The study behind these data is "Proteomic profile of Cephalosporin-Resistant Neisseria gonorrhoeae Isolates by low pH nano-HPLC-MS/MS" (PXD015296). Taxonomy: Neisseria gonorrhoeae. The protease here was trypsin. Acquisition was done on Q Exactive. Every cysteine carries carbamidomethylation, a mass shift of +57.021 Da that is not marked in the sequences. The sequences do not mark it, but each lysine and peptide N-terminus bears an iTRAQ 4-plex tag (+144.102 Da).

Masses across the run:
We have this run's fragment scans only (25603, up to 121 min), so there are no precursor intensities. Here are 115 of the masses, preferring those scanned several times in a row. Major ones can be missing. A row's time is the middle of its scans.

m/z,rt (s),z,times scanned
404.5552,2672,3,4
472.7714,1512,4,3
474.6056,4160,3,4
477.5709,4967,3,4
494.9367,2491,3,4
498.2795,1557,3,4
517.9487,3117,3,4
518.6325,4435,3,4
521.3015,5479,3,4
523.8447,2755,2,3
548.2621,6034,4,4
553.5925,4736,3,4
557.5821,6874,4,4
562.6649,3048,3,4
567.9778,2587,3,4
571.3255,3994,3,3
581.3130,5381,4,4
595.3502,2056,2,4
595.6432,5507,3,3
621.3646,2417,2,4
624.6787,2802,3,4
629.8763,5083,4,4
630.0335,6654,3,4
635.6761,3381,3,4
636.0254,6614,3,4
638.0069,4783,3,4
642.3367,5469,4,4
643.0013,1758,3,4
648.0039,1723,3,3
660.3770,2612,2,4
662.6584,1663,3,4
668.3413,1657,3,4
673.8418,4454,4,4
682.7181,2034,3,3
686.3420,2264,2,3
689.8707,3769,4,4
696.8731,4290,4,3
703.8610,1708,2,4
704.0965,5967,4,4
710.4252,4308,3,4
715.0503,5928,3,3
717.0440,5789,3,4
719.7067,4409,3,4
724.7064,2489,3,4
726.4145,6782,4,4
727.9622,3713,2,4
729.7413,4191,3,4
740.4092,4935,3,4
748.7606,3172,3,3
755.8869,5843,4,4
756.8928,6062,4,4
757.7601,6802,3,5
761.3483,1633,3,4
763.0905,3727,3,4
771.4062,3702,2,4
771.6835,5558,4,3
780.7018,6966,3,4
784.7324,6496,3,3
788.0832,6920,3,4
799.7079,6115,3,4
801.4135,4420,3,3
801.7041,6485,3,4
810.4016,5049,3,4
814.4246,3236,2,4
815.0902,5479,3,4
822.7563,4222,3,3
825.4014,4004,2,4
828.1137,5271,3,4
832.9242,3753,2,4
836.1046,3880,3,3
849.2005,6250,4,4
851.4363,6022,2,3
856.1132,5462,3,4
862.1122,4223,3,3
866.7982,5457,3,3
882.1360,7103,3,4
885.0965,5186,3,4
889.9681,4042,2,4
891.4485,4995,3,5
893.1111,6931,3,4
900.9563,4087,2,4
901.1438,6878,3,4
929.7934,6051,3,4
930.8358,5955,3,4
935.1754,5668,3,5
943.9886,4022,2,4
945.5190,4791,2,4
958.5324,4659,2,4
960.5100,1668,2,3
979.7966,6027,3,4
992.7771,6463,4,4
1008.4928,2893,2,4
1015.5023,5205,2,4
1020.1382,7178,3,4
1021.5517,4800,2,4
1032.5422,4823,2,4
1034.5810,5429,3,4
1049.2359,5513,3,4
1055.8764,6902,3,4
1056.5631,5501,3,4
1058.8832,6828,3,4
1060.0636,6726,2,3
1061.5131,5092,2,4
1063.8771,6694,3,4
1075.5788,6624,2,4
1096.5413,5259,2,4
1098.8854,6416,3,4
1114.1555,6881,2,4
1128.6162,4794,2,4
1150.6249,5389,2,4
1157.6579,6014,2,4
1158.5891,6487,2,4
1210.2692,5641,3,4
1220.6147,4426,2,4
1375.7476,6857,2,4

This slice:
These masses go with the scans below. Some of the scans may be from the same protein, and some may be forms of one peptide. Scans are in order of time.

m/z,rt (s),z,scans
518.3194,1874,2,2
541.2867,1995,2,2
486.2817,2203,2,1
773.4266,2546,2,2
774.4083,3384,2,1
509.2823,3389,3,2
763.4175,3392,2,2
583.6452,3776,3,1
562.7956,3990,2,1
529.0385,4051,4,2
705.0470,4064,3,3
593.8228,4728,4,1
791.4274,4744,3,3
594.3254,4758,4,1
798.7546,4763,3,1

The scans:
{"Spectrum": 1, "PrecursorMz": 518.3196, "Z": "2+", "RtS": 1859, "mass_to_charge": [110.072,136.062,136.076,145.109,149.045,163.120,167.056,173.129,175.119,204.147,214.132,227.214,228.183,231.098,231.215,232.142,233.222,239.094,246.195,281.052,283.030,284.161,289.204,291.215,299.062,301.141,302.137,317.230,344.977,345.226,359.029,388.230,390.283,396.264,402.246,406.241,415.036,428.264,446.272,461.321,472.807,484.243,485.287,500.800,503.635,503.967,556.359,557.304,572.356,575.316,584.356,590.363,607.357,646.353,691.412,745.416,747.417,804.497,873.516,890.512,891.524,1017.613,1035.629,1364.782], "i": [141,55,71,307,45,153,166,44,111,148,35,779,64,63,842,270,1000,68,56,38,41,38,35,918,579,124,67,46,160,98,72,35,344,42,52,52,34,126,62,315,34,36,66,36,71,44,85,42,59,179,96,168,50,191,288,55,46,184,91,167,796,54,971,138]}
Annotation: y1 +K = 291.22; y2 +V = 390.28; y3 +A = 461.32; y4 +E = 590.36; y5 +T = 691.41; y6 +L = 804.50; b1 +S = 232.14; b2 +L = 345.23; b3 +T = 446.27; b4 +E = 575.32; b5 +A = 646.35; b6 +V = 745.42; y4-H2O = 572.36; b3-H2O = 428.26; b4-H2O = 557.30; a1 = 204.15; a2 = 317.23; parent = 1035.63; internal-TEA = 302.14; intact tag = 145.11
Match: SLTEAVK (confidence 99%)
Protein: Thioredoxin (resA_2, A0A1D3FN12)

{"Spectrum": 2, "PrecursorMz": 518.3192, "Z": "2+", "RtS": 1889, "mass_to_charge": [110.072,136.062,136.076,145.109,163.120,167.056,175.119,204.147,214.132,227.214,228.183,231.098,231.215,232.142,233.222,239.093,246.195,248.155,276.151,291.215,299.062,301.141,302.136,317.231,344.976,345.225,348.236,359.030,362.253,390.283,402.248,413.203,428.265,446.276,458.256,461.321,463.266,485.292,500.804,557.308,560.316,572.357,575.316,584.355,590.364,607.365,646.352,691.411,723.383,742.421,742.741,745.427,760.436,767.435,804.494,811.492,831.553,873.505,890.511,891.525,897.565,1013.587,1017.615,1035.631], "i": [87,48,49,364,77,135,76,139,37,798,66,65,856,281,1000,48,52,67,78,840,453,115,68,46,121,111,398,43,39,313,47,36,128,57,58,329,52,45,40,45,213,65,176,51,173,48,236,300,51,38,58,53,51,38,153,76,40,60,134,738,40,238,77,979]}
Same precursor as scan 1. The peaks in common include scan 1's b5, b6, y1, y2, y3, y4, y5 and y6.
Annotation: y1 +K = 291.22; y2 +V = 390.28; y3 +A = 461.32; y4 +E = 590.36; y5 +T = 691.41; y6 +L = 804.49; b1 +S = 232.14; b2 +L = 345.23; b3 +T = 446.28; b4 +E = 575.32; b5 +A = 646.35; b6 +V = 745.43; y4-H2O = 572.36; b3-H2O = 428.27; b4-H2O = 557.31; a1 = 204.15; a2 = 317.23; parent = 1035.63; internal-TEA = 302.14; intact tag = 145.11
Match: SLTEAVK (confidence 99%)
Protein: Thioredoxin (resA_2, A0A1D3FN12)

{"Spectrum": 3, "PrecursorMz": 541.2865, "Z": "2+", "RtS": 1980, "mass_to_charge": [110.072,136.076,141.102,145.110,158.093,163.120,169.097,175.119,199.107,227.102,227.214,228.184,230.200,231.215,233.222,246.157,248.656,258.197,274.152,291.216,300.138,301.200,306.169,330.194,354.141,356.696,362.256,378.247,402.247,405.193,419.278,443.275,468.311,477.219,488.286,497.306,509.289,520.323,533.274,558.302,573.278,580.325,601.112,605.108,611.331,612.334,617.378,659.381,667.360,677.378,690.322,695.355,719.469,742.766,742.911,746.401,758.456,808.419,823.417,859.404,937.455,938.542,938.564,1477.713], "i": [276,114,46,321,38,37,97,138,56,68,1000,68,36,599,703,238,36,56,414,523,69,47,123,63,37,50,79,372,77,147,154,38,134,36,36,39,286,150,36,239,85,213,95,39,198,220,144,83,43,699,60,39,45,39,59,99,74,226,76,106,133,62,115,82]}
Annotation: y1 +K = 291.22; y2 +S = 378.25; y3 +M = 509.29; y4 +A = 580.33; y5 +P = 677.38; y6 +M = 808.42; b1 +E = 274.15; b2 +M = 405.19; b4 +PA = 573.28; a1 = 246.16; internal-MPA = 300.14; intact tag = 145.11
Match: EMPAMSK (confidence 99%)
Protein: Thioredoxin (resA_2, A0A1D3FN12)

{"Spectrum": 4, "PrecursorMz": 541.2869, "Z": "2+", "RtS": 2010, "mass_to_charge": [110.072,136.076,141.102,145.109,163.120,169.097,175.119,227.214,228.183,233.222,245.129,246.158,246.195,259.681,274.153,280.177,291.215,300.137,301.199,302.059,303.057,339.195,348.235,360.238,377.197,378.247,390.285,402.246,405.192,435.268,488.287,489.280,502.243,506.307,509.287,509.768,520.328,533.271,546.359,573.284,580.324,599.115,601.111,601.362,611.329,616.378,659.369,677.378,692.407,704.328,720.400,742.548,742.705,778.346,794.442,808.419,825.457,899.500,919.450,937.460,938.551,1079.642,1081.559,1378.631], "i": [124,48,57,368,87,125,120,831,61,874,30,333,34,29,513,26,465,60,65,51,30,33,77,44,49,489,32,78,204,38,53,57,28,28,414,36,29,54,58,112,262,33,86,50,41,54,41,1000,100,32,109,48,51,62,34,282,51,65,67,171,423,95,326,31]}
The same precursor as scan 3. The peaks in common include that scan's b2, b4, y1, y2, y3, y4, y5 and y6.
Annotation: y1 +K = 291.22; y2 +S = 378.25; y3 +M = 509.29; y4 +A = 580.32; y5 +P = 677.38; y5++ = 339.20; y6 +M = 808.42; b1 +E = 274.15; b2 +M = 405.19; b3 +P = 502.24; b4 +A = 573.28; b5 +M = 704.33; y2-H2O = 360.24; y5-H2O = 659.37; a1 = 246.16; a2 = 377.20; parent = 1081.56; internal-PA-CO = 141.10; internal-PA = 169.10; internal-MPA = 300.14; intact tag = 145.11
Match: EMPAMSK (confidence 99%)
Protein: Thioredoxin (resA_2, A0A1D3FN12)

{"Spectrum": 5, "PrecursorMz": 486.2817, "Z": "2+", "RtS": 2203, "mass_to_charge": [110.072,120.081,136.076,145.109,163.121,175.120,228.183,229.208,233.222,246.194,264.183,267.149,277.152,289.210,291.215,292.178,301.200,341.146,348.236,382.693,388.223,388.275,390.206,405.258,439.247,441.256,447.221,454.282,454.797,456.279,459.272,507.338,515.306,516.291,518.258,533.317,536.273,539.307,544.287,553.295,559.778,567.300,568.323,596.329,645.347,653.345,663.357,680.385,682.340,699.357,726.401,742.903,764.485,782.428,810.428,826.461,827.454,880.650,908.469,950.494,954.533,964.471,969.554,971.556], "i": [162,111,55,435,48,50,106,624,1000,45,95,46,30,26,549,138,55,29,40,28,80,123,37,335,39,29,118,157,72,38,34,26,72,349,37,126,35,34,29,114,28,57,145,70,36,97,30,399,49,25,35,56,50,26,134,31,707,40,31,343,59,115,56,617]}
Annotation: none
Match: unknown

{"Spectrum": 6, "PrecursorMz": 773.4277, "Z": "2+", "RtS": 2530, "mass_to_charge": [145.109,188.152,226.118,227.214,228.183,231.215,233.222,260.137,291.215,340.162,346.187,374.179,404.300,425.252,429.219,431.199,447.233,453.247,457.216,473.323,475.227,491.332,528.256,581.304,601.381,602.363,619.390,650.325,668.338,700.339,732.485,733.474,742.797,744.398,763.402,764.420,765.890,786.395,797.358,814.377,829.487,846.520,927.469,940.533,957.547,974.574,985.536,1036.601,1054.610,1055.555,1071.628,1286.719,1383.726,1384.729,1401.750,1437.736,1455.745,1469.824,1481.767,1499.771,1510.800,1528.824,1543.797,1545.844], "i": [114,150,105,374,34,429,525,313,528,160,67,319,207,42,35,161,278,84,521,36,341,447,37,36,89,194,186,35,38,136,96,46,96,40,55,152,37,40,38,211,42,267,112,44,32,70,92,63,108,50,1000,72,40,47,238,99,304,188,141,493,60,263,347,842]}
Annotation: y1 +K = 291.22; y2 +L = 404.30; y3 +S = 491.33; y4 +Q = 619.39; y6 +NL = 846.52; y7 +Q = 974.57; y8 +P = 1071.63; y10 +NT = 1286.72; b1 +D = 260.14; b2 +N = 374.18; b3 +T = 475.23; b5 +PQ = 700.34; b6 +N = 814.38; b7 +L = 927.47; y3-H2O = 473.32; y4-H2O = 601.38; y4-NH3 = 602.36; y6-NH3 = 829.49; y7-NH3 = 957.55; y8-NH3 = 1054.61; b3-H2O = 457.22; b6-NH3 = 797.36; a2 = 346.19; a3 = 447.23; parent-H2O++ = 764.42; parent = 1545.84; internal-PQ = 226.12; internal-PQN = 340.16; internal-PQNL = 453.25; internal-PQNLQ = 581.30; internal-PQNLQS = 668.34; intact tag = 145.11
Match: DNTPQNLQSLK (confidence 99%)
Protein: Thioredoxin (resA_2, A0A1D3FN12)

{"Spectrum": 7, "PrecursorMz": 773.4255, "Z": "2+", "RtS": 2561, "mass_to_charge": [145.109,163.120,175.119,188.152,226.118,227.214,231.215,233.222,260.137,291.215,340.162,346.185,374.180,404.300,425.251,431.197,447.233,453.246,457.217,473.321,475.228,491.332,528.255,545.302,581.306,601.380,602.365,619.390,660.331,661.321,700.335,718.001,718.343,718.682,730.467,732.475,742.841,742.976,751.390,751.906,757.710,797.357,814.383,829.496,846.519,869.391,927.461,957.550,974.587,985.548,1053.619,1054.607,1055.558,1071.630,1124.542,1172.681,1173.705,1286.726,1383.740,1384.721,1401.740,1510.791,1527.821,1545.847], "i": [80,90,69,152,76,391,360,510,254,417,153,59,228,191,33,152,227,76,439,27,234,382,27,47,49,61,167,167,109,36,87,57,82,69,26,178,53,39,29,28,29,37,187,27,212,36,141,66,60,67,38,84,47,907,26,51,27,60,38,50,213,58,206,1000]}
Same precursor as scan 6. Recurring here: that scan's b7, y1, y2, y3, y4, y6, y8 and y10.
Annotation: y1 +K = 291.22; y2 +L = 404.30; y3 +S = 491.33; y4 +Q = 619.39; y5 +L = 732.48; y6 +N = 846.52; y8 +PQ = 1071.63; y9 +T = 1172.68; y10 +N = 1286.73; b1 +D = 260.14; b2 +N = 374.18; b3 +T = 475.23; b5 +PQ = 700.34; b6 +N = 814.38; b7 +L = 927.46; y3-H2O = 473.32; y4-H2O = 601.38; y4-NH3 = 602.37; y6-NH3 = 829.50; y7-NH3 = 957.55; y8-H2O = 1053.62; y8-NH3 = 1054.61; b3-H2O = 457.22; b6-NH3 = 797.36; b9-H2O = 1124.54; a2 = 346.19; a3 = 447.23; parent = 1545.85; internal-PQ = 226.12; internal-PQN = 340.16; internal-PQNL = 453.25; internal-PQNLQ = 581.31; intact tag = 145.11
Match: DNTPQNLQSLK (confidence 99%)
Protein: Thioredoxin (resA_2, A0A1D3FN12)

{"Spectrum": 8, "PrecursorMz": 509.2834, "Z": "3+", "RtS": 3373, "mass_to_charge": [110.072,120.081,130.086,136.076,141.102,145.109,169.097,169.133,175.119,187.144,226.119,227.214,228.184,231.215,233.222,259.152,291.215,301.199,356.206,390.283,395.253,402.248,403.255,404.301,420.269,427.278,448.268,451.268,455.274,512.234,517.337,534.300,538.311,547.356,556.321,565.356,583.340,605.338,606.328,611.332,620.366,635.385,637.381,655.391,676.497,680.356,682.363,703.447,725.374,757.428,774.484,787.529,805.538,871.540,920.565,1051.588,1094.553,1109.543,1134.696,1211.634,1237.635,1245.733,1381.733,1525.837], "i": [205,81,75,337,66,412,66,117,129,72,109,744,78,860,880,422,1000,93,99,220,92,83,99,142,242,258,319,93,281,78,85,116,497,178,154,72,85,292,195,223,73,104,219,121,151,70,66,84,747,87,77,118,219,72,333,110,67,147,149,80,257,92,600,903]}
Annotation: y1 +K = 291.22; y3 +NE = 534.30; y4 +A = 605.34; b2 +VG = 301.20; b3 +F = 448.27; b4 +Y = 611.33; b5 +N = 725.37; y2-H2O = 402.25; a3 = 420.27; a4 = 583.34; imm F = 120.08; imm Y = 136.08; intact tag = 145.11
Match: VGFYNPVANEK (confidence 90%)
Protein: Small ribosomal subunit protein bS16 (rpsP, Q5FA57)
Likely co-fragmented peptide: LHPQHPNM(+15.99)DYALYLR, charge 4, m/z 507.76; its peaks: y1 = 175.12; b2 = 395.25; y3 = 451.27; b4 = 620.37; y5 = 635.39; b5 = 757.43

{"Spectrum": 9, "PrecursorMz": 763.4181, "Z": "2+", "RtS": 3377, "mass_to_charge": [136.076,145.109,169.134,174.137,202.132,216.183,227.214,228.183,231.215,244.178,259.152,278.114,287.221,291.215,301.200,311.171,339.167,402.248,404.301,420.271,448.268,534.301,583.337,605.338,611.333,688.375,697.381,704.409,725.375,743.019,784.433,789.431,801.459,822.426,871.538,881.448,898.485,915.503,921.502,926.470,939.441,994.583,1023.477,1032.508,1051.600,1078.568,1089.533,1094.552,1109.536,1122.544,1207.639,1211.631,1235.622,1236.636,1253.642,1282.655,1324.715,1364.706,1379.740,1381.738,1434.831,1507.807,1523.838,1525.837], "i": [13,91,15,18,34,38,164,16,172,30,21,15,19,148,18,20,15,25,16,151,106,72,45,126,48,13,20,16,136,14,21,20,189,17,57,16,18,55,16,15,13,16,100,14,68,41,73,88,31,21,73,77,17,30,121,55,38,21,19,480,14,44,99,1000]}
Same neutral mass as scan 8, at another charge and at about the same time. The peaks in common include that scan's b2, b3, b4, b5, y1, y3 and y4.
Annotation: y1 +K = 291.22; y3 +NE = 534.30; y4 +A = 605.34; y5 +V = 704.41; y6 +P = 801.46; y7 +N = 915.50; y8 +Y = 1078.57; y10 +GF = 1282.66; b1 +V = 244.18; b2 +G = 301.20; b3 +F = 448.27; b4 +Y = 611.33; b5 +N = 725.38; b6 +P = 822.43; b7 +V = 921.50; b10 +ANE = 1235.62; y2-H2O = 402.25; y6-NH3 = 784.43; y7-NH3 = 898.49; a1 = 216.18; a3 = 420.27; a4 = 583.34; a5 = 697.38; parent = 1525.84; internal-NPV = 311.17; imm Y = 136.08; intact tag = 145.11
Match: VGFYNPVANEK (confidence 99%)
Protein: Small ribosomal subunit protein bS16 (rpsP, Q5FA57)

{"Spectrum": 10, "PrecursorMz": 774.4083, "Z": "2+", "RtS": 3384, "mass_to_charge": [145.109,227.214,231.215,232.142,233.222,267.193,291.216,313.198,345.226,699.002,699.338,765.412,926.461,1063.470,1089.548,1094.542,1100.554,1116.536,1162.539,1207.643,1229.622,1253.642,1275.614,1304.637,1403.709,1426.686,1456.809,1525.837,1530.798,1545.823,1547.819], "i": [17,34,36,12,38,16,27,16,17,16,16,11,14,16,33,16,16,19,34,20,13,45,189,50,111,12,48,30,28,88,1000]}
Annotation: y1 +K = 291.22; y8 = 1100.55; y10 +GF = 1304.64; y9-H2O = 1229.62; b9-NH3 = 1089.55; parent-H2O++ = 765.41; intact tag = 145.11
Match: VGFYNPVANEK with a sodium ion in place of a proton (+21.982 Da) (unlocalised) (confidence 40%) / other (confidence 60%)
Protein: Small ribosomal subunit protein bS16 (rpsP, Q5FA57), if the peptide is right

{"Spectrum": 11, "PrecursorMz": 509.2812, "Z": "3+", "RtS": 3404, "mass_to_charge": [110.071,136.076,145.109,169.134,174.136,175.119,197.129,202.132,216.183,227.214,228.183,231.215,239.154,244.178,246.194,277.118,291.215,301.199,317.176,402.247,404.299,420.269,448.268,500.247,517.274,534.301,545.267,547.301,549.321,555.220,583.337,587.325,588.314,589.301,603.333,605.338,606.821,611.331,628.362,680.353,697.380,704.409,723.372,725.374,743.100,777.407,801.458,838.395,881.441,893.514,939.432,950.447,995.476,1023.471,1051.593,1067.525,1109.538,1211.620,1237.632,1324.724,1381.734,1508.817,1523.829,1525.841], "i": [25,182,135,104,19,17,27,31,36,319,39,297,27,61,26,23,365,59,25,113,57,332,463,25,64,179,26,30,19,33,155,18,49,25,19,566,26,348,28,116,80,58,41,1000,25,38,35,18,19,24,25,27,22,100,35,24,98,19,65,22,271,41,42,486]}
Same neutral mass as scan 9, in a different charge state and at about the same time. The peaks in common include that scan's b3, b4, b5, y1, y3, y4, y5 and y6.
Annotation: y1 +K = 291.22; y3 +NE = 534.30; y4 +A = 605.34; y5 +V = 704.41; y6 +P = 801.46; b1 +V = 244.18; b2 +G = 301.20; b3 +F = 448.27; b4 +Y = 611.33; b5 +N = 725.37; y2-H2O = 402.25; y3-NH3 = 517.27; y4-H2O = 587.33; y4-NH3 = 588.31; a1 = 216.18; a3 = 420.27; a4 = 583.34; a5 = 697.38; internal-PV-CO = 169.13; internal-PV = 197.13; imm Y = 136.08; intact tag = 145.11
Match: VGFYNPVANEK (confidence 99%)
Protein: Small ribosomal subunit protein bS16 (rpsP, Q5FA57)

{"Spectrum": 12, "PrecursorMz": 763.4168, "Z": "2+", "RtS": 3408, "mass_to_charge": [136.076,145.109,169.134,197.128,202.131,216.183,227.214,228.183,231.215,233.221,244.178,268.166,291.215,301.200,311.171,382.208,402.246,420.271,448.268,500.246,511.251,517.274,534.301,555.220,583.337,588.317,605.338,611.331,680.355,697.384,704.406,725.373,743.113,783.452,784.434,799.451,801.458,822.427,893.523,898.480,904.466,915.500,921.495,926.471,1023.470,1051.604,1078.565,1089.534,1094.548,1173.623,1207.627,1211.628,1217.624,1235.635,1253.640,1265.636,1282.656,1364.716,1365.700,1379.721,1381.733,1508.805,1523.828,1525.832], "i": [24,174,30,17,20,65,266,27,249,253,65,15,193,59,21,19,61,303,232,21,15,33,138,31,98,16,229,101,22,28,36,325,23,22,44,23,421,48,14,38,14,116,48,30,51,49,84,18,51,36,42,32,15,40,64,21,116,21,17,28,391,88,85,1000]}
The same precursor as scan 9. Recurring here: scan 9's y1, y3, y4, y5, y6, y7, y8 and y10.
Annotation: y1 +K = 291.22; y3 +NE = 534.30; y4 +A = 605.34; y5 +V = 704.41; y6 +P = 801.46; y7 +N = 915.50; y8 +Y = 1078.57; y10 +GF = 1282.66; b1 +V = 244.18; b2 +G = 301.20; b3 +F = 448.27; b4 +Y = 611.33; b5 +N = 725.37; b6 +P = 822.43; b7 +V = 921.50; y2-H2O = 402.25; y3-NH3 = 517.27; y6-H2O = 783.45; y6-NH3 = 784.43; y7-NH3 = 898.48; y9-H2O = 1207.63; y10-NH3 = 1265.64; b7-NH3 = 904.47; a1 = 216.18; a3 = 420.27; a4 = 583.34; parent = 1525.83; internal-PV-CO = 169.13; internal-PV = 197.13; internal-PVA = 268.17; internal-NPV = 311.17; internal-NPVA = 382.21; internal-PVANE = 511.25; imm Y = 136.08; intact tag = 145.11
Match: VGFYNPVANEK (confidence 99%)
Protein: Small ribosomal subunit protein bS16 (rpsP, Q5FA57)

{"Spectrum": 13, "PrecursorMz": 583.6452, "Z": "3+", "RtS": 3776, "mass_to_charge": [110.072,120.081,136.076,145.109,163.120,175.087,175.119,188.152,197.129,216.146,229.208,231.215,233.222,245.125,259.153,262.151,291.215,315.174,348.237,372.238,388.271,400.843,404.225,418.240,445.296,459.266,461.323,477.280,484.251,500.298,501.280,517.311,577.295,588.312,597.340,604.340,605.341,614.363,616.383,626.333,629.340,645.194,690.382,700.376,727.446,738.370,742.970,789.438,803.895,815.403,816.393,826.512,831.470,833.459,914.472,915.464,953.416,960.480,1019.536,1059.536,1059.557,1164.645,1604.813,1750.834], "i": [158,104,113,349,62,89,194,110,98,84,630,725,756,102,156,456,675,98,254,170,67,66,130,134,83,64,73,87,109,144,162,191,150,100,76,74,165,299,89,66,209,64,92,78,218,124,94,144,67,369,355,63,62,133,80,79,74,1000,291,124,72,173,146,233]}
Annotation: y1 +R = 175.12; y2 +S = 262.15; y5 +VTD = 577.30; y6 +I = 690.38; b6 = 960.48; b7 +V = 1059.56; y2-NH3 = 245.13; b3-H2O = 517.31; imm H = 110.07; imm F = 120.08; imm Y = 136.08; intact tag = 145.11
Match: HRPFYN(+0.98)VIVTDSR (confidence 65%) / other (confidence 35%)
Protein: Small ribosomal subunit protein bS16 (rpsP, Q5FA57), if the peptide is right

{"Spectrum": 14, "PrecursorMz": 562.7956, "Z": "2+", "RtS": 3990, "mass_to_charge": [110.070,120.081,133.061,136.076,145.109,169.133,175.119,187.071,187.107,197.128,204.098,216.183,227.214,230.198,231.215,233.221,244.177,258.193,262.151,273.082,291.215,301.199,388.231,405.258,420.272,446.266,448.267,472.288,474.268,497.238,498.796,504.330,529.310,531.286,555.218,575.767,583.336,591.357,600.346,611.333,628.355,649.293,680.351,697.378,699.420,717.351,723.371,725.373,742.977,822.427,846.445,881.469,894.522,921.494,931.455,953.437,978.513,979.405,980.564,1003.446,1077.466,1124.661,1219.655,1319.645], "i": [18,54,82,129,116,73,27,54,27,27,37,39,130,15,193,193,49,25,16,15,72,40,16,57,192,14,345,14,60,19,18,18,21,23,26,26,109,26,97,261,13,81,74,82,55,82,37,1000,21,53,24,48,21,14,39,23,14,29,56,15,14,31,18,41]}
Against scan 12, this peptide measures about 401.24 Da lighter. Recurring here: scan 12's b1, b2, b3, b4, b5, b6 and b7. Moved by the same mass: scan 12's y3 to 133.06 (y1 here), y4 to 204.10 (y2 here).
Annotation: y1 +N = 133.06; y2 +A = 204.10; b1 +V = 244.18; b2 +G = 301.20; b3 +F = 448.27; b4 +Y = 611.33; b5 +N = 725.37; b6 +P = 822.43; b7 +V = 921.49; y2-NH3 = 187.07; y5-NH3 = 497.24; a1 = 216.18; a3 = 420.27; a4 = 583.34; a5 = 697.38; internal-PV-CO = 169.13; internal-PV = 197.13; imm F = 120.08; imm Y = 136.08; intact tag = 145.11
Match: VGFYNPVAN (confidence 99%)
Protein: Small ribosomal subunit protein bS16 (rpsP, Q5FA57)

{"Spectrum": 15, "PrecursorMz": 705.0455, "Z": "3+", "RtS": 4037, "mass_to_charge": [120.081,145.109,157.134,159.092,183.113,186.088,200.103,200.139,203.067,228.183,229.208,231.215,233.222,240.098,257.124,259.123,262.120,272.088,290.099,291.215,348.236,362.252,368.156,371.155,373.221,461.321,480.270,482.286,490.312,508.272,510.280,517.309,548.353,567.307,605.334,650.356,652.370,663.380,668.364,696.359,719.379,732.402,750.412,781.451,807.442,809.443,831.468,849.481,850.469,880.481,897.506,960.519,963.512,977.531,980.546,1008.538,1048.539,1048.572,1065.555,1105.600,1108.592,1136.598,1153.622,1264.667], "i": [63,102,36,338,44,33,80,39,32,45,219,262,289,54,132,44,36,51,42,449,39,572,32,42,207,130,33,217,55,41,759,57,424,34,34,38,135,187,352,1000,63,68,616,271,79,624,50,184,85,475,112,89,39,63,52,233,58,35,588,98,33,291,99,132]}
Annotation: y1 +K = 291.22; y2 +A = 362.25; y3 +V = 461.32; y4 +S = 548.35; y5 +D = 663.38; y6 +S = 750.41; y7 +V = 849.48; y8 +Q = 977.53; y9 +A = 1048.57; y10 +G = 1105.60; b2 +LN(+0.98) = 373.22; b3 +H = 510.28; b4 +W = 696.36; b5 +I = 809.44; b6 +A = 880.48; b7 +Q = 1008.54; b8 +G = 1065.56; b9 +A = 1136.60; b10 +Q = 1264.67; y6-H2O = 732.40; y7-H2O = 831.47; y8-NH3 = 960.52; y8-H2O++ = 480.27; b8-NH3 = 1048.54; a3 = 482.29; a4 = 668.36; a5 = 781.45; a7 = 980.55; internal-QG = 186.09; internal-AQ = 200.10; internal-SD = 203.07; internal-AQG = 257.12; internal-SDS-H2O = 272.09; internal-SDS = 290.10; imm W = 159.09; intact tag = 145.11
Match: LN(+0.98)HWIAQGAQVSDSVAK (confidence 98%)
Protein: Small ribosomal subunit protein bS16 (rpsP, Q5FA57)

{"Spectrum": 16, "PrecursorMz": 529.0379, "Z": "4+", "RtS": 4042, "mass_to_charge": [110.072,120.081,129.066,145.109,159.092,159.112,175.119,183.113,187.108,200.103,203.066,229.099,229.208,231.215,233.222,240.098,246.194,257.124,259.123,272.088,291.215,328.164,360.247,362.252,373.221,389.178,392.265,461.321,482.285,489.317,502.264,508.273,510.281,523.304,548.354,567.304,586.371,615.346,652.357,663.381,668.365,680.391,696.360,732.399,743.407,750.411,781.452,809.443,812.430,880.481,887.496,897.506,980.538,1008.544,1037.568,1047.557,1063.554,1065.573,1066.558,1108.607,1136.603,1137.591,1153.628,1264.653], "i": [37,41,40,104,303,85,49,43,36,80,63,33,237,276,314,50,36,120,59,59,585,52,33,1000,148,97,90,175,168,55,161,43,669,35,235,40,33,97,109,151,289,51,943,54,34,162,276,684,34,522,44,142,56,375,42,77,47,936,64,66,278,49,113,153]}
The same neutral mass as scan 15, at another charge and at about the same time. The peaks in common include scan 15's b9, b10, y1, y2, y3, y4, y5 and y6.
Annotation: y1 +K = 291.22; y2 +A = 362.25; y3 +V = 461.32; y4 +S = 548.35; y5 +D = 663.38; y6 +S = 750.41; b2 +LN(+0.98) = 373.22; b3 +H = 510.28; b4 +W = 696.36; b5 +I = 809.44; b6 +A = 880.48; b7 +Q = 1008.54; b9 +GA = 1136.60; b10 +Q = 1264.65; y6-H2O = 732.40; b8-H2O = 1047.56; a3 = 482.29; a4 = 668.37; a5 = 781.45; a9 = 1108.61; internal-GA = 129.07; internal-VS-CO = 159.11; internal-VS = 187.11; internal-AQ = 200.10; internal-SD = 203.07; internal-AQG = 257.12; internal-AQGA = 328.16; imm H = 110.07; imm W = 159.09; intact tag = 145.11
Match: LN(+0.98)HWIAQGAQVSDSVAK (confidence 98%)
Protein: Small ribosomal subunit protein bS16 (rpsP, Q5FA57)

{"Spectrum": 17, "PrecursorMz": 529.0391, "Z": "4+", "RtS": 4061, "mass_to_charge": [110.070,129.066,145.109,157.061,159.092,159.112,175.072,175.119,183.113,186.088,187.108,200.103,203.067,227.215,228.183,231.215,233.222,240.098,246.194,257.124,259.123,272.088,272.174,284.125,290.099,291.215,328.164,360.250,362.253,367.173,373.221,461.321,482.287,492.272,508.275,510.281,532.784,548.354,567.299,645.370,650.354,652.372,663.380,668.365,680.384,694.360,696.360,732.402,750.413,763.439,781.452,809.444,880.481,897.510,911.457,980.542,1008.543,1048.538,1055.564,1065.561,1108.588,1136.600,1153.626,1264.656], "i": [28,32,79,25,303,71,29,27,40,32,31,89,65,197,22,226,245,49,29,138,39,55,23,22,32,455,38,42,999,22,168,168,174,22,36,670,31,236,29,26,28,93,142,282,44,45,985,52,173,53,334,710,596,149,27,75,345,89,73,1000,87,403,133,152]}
Same precursor as scan 16 and at about the same time. Shared peaks include scan 16's b9, b10, y1, y2, y3, y4, y5 and y6.
Annotation: y1 +K = 291.22; y2 +A = 362.25; y3 +V = 461.32; y4 +S = 548.35; y5 +D = 663.38; y6 +S = 750.41; b2 +LN(+0.98) = 373.22; b3 +H = 510.28; b4 +W = 696.36; b5 +I = 809.44; b6 +A = 880.48; b7 +Q = 1008.54; b8 +G = 1065.56; b9 +A = 1136.60; b10 +Q = 1264.66; y5-H2O = 645.37; y6-H2O = 732.40; b3-H2O = 492.27; b8-NH3 = 1048.54; a3 = 482.29; a4 = 668.37; a5 = 781.45; a7 = 980.54; internal-GA = 129.07; internal-VS-CO = 159.11; internal-SD-CO = 175.07; internal-QG = 186.09; internal-VS = 187.11; internal-AQ = 200.10; internal-SD = 203.07; internal-AQG = 257.12; internal-SDS-H2O = 272.09; internal-SDS = 290.10; internal-AQGA = 328.16; imm H = 110.07; imm W = 159.09; intact tag = 145.11
Match: LN(+0.98)HWIAQGAQVSDSVAK (confidence 98%)
Protein: Small ribosomal subunit protein bS16 (rpsP, Q5FA57)

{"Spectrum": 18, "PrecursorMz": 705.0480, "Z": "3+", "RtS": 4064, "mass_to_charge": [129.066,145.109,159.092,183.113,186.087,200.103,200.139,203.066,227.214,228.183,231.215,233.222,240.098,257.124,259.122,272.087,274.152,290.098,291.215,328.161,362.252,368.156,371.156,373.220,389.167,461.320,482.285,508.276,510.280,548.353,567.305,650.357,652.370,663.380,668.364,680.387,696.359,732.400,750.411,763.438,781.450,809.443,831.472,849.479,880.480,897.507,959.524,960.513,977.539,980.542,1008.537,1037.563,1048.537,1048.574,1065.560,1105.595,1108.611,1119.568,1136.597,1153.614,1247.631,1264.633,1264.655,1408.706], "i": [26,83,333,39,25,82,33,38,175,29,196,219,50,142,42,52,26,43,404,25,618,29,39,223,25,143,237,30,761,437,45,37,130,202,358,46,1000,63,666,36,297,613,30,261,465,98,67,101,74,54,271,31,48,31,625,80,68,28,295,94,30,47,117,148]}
The same neutral mass as scan 16, in a different charge state and at about the same time. Shared peaks include that scan's b9, b10, y1, y2, y3, y4, y5 and y6.
Annotation: y1 +K = 291.22; y2 +A = 362.25; y3 +V = 461.32; y4 +S = 548.35; y5 +D = 663.38; y6 +S = 750.41; y7 +V = 849.48; y8 +Q = 977.54; y9 +A = 1048.57; y10 +G = 1105.60; b2 +LN(+0.98) = 373.22; b3 +H = 510.28; b4 +W = 696.36; b5 +I = 809.44; b6 +A = 880.48; b7 +Q = 1008.54; b8 +G = 1065.56; b9 +A = 1136.60; b10 +Q = 1264.66; y6-H2O = 732.40; y7-H2O = 831.47; y8-H2O = 959.52; y8-NH3 = 960.51; b8-NH3 = 1048.54; b9-NH3 = 1119.57; b10-NH3 = 1247.63; a3 = 482.29; a4 = 668.36; a5 = 781.45; a7 = 980.54; a8 = 1037.56; internal-GA = 129.07; internal-QG = 186.09; internal-AQ = 200.10; internal-SD = 203.07; internal-AQG = 257.12; internal-SDS-H2O = 272.09; internal-SDS = 290.10; internal-AQGA = 328.16; internal-VSDS = 389.17; imm W = 159.09; intact tag = 145.11
Match: LN(+0.98)HWIAQGAQVSDSVAK (confidence 98%)
Protein: Small ribosomal subunit protein bS16 (rpsP, Q5FA57)

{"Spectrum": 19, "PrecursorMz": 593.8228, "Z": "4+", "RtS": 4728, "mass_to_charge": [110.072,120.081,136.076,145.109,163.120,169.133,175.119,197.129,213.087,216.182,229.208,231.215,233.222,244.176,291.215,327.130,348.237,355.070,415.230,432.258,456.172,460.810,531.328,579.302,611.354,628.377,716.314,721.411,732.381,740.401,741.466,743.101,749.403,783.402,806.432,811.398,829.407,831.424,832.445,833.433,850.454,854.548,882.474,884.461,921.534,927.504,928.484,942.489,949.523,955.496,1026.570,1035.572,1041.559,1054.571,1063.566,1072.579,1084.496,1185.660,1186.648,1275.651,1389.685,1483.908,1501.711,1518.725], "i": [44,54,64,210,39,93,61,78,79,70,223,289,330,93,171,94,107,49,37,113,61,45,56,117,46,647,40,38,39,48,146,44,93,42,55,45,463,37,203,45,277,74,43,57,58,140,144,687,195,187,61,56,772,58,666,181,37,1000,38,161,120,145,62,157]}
Annotation: y1 +R = 175.12; y4 +LGS = 432.26; y5 +V = 531.33; y6 +P = 628.38; y7 +L = 741.47; y8 +I = 854.55; b3 +RYD = 579.30; b5 +GL = 749.40; b6 +T = 850.45; b7 +V = 949.52; b8 +N = 1063.57; b10 +PD = 1275.65; b11 +N = 1389.69; b12 +E = 1518.73; y4-NH3 = 415.23; y6-NH3 = 611.35; b5-NH3 = 732.38; b6-H2O = 832.45; b6-NH3 = 833.43; b12-NH3 = 1501.71; a5 = 721.41; a7 = 921.53; a8 = 1035.57; internal-NPD = 327.13; internal-PDNE = 456.17; imm Y = 136.08; intact tag = 145.11
Match: RYDGLTVNPDNEILPVLGSR (confidence 99%)
Protein: Putative 8-amino-7-oxononanoate synthase (dapC, A0AAQ1DS67)

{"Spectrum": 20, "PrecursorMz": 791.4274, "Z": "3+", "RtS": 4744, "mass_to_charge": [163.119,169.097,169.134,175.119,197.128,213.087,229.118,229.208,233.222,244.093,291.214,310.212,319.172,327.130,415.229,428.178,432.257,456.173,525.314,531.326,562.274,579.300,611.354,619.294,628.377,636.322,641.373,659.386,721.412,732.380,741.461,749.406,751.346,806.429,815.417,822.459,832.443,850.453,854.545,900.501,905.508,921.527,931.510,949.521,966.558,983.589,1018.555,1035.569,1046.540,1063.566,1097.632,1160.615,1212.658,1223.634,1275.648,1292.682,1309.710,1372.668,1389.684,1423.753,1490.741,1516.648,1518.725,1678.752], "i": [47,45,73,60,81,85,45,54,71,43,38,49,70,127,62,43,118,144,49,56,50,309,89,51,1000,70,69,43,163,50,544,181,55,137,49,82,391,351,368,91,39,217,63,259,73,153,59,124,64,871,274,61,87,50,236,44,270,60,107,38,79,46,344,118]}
Same neutral mass as scan 19, at another charge and at about the same time. Shared peaks include scan 19's b11, b12, y1, y4, y5, y6, y7 and y8.
Annotation: y1 +R = 175.12; y3 +GS = 319.17; y4 +L = 432.26; y5 +V = 531.33; y6 +P = 628.38; y7 +L = 741.46; y8 +I = 854.55; y9 +E = 983.59; y10 +N = 1097.63; y11 +D = 1212.66; y12 +P = 1309.71; y13 +N = 1423.75; b3 +RYD = 579.30; b4 +G = 636.32; b5 +L = 749.41; b6 +T = 850.45; b7 +V = 949.52; b8 +N = 1063.57; b9 +P = 1160.62; b10 +D = 1275.65; b11 +N = 1389.68; b12 +E = 1518.73; y4-NH3 = 415.23; y6-NH3 = 611.35; y9-NH3 = 966.56; y12-NH3 = 1292.68; b3-NH3 = 562.27; b4-NH3 = 619.29; b5-NH3 = 732.38; b6-H2O = 832.44; b7-H2O = 931.51; b8-NH3 = 1046.54; b11-NH3 = 1372.67; b17-H2O++ = 1018.56; a5 = 721.41; a6 = 822.46; a7 = 921.53; a8 = 1035.57; a12 = 1490.74; internal-PV-CO = 169.13; internal-PV = 197.13; internal-PD = 213.09; internal-NE = 244.09; internal-LPV = 310.21; internal-NPD = 327.13; internal-PDNE = 456.17
Match: RYDGLTVNPDNEILPVLGSR (confidence 99%)
Protein: Putative 8-amino-7-oxononanoate synthase (dapC, A0AAQ1DS67)

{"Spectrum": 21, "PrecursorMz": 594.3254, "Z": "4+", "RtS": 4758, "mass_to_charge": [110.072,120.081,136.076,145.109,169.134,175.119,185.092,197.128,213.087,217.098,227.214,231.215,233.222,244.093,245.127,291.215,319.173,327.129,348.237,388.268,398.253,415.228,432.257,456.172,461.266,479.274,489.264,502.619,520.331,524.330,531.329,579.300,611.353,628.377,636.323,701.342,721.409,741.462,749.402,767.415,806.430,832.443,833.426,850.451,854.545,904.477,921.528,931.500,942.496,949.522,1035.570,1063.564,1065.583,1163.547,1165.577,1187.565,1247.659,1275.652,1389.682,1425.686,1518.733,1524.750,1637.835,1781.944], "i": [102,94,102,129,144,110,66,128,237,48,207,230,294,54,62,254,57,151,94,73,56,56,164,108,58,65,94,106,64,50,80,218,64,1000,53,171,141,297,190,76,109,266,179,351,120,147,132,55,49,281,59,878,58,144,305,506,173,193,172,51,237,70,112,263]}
Annotation: y1 +R = 175.12; y3 +GS = 319.17; y4 +L = 432.26; y5 +V = 531.33; y6 +P = 628.38; y7 +L = 741.46; y8 +I = 854.55; b3 +RYD = 579.30; b4 +G = 636.32; b5 +L = 749.40; b6 +T = 850.45; b7 +V = 949.52; b8 +N = 1063.56; b10 +PD = 1275.65; b11 +N = 1389.68; b12 +E = 1518.73; y2-NH3 = 245.13; y4-NH3 = 415.23; y6-NH3 = 611.35; b6-H2O = 832.44; b6-NH3 = 833.43; a5 = 721.41; a7 = 921.53; a8 = 1035.57; internal-PV-CO = 169.13; internal-PD-CO = 185.09; internal-PV = 197.13; internal-PD = 213.09; internal-NE = 244.09; internal-NPD = 327.13; internal-PDNE = 456.17; imm Y = 136.08; intact tag = 145.11
Match: RYDGLTVNPDNEILPVLGSR via the M+2 peak (confidence 99%)
Protein: Putative 8-amino-7-oxononanoate synthase (dapC, A0AAQ1DS67)

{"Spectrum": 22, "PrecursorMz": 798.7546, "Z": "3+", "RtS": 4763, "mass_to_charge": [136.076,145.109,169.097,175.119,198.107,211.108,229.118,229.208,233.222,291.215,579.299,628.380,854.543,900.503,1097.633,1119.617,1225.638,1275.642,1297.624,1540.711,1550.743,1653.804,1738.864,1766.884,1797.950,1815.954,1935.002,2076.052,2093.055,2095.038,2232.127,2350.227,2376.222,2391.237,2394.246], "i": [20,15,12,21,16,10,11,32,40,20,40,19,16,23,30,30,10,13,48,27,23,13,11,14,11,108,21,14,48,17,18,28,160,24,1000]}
Annotation: y1 +R = 175.12; y6 = 628.38; y8 +IL = 854.54; y10 +NE = 1097.63; y17 = 1815.95; b3 +RYD = 579.30; b10 = 1297.62; b12 +NE = 1540.71; b13 +I = 1653.80; b14 +L = 1766.88; y17-H2O = 1797.95; parent = 2394.25; imm Y = 136.08; intact tag = 145.11
Match: RYDGLTVNPDNEILPVLGSR + a sodium ion in place of a proton (+21.982 Da) (site open) (confidence 40%) / other (confidence 60%)
Protein: Putative 8-amino-7-oxononanoate synthase (dapC, A0AAQ1DS67), if the peptide is right

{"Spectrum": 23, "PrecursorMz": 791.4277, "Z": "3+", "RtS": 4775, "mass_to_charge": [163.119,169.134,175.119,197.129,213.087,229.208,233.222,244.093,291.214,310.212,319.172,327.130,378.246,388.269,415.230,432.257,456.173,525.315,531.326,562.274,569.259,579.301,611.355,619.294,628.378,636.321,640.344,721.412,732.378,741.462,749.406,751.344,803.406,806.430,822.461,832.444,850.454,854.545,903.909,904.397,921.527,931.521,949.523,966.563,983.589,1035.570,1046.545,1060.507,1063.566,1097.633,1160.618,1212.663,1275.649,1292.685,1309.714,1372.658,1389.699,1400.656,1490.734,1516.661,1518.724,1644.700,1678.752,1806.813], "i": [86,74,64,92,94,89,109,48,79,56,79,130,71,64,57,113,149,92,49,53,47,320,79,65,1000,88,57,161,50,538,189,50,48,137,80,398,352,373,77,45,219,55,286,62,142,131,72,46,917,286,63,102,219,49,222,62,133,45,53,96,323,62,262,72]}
The same neutral mass as scan 19, in a different charge state. Recurring here: that scan's b11, b12, y1, y4, y5, y6, y7 and y8.
Annotation: y1 +R = 175.12; y3 +GS = 319.17; y4 +L = 432.26; y5 +V = 531.33; y6 +P = 628.38; y7 +L = 741.46; y8 +I = 854.55; y9 +E = 983.59; y10 +N = 1097.63; y11 +D = 1212.66; y12 +P = 1309.71; b3 +RYD = 579.30; b4 +G = 636.32; b5 +L = 749.41; b6 +T = 850.45; b7 +V = 949.52; b8 +N = 1063.57; b9 +P = 1160.62; b10 +D = 1275.65; b11 +N = 1389.70; b12 +E = 1518.72; y4-NH3 = 415.23; y6-NH3 = 611.36; y9-NH3 = 966.56; y12-NH3 = 1292.69; b3-NH3 = 562.27; b4-NH3 = 619.29; b5-NH3 = 732.38; b6-H2O = 832.44; b7-H2O = 931.52; b8-NH3 = 1046.55; b11-NH3 = 1372.66; a5 = 721.41; a6 = 822.46; a7 = 921.53; a8 = 1035.57; a12 = 1490.73; internal-PV-CO = 169.13; internal-PV = 197.13; internal-PD = 213.09; internal-NE = 244.09; internal-LPV = 310.21; internal-NPD = 327.13; internal-PDNE = 456.17; internal-PDNEI = 569.26
Match: RYDGLTVNPDNEILPVLGSR (confidence 99%)
Protein: Putative 8-amino-7-oxononanoate synthase (dapC, A0AAQ1DS67)

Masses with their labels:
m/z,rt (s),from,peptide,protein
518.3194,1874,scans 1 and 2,SLTEAVK,Thioredoxin (A0A1D3FN12)
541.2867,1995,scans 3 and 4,EMPAMSK,Thioredoxin (A0A1D3FN12)
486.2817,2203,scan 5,unassigned,-
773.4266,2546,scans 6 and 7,DNTPQNLQSLK,Thioredoxin (A0A1D3FN12)
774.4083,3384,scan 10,"VGFYNPVANEK and a sodium ion in place of a proton (+21.982 Da), position not fixed by the fragments (only a guess)","rpsP, if the peptide is right"
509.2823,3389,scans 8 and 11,VGFYNPVANEK,rpsP
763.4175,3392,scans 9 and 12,VGFYNPVANEK,rpsP
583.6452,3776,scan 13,HRPFYN(+0.98)VIVTDSR (uncertain),"rpsP, if the peptide is right"
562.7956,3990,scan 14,VGFYNPVAN,rpsP
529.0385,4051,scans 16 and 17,LN(+0.98)HWIAQGAQVSDSVAK,rpsP
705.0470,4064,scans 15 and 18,LN(+0.98)HWIAQGAQVSDSVAK,rpsP
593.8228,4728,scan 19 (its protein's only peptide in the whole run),RYDGLTVNPDNEILPVLGSR,dapC (rests on one peptide)
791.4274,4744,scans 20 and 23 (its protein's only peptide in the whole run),RYDGLTVNPDNEILPVLGSR,dapC (rests on one peptide)
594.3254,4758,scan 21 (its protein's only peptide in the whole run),RYDGLTVNPDNEILPVLGSR via the M+2 peak,dapC (rests on one peptide)
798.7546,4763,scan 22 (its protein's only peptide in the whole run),RYDGLTVNPDNEILPVLGSR with a sodium ion in place of a proton (+21.982 Da); the site is not settled (only a guess),"dapC, if the peptide is right (rests on one peptide)"

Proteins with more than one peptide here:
- Scans 1, 2, 3, 4, 6 and 7: 3 peptides of Thioredoxin (resA_2, A0A1D3FN12). These scans cover residues 30-40, 59-65 and 147-153 of its 160 residues.
- Scans 8, 9, 11, 12, 14, 15, 16, 17 and 18: 3 peptides of Small ribosomal subunit protein bS16 (rpsP, Q5FA57). These scans cover residues 36-46 and 57-73 of its 81 residues. Scans 10 and 13 may belong here too.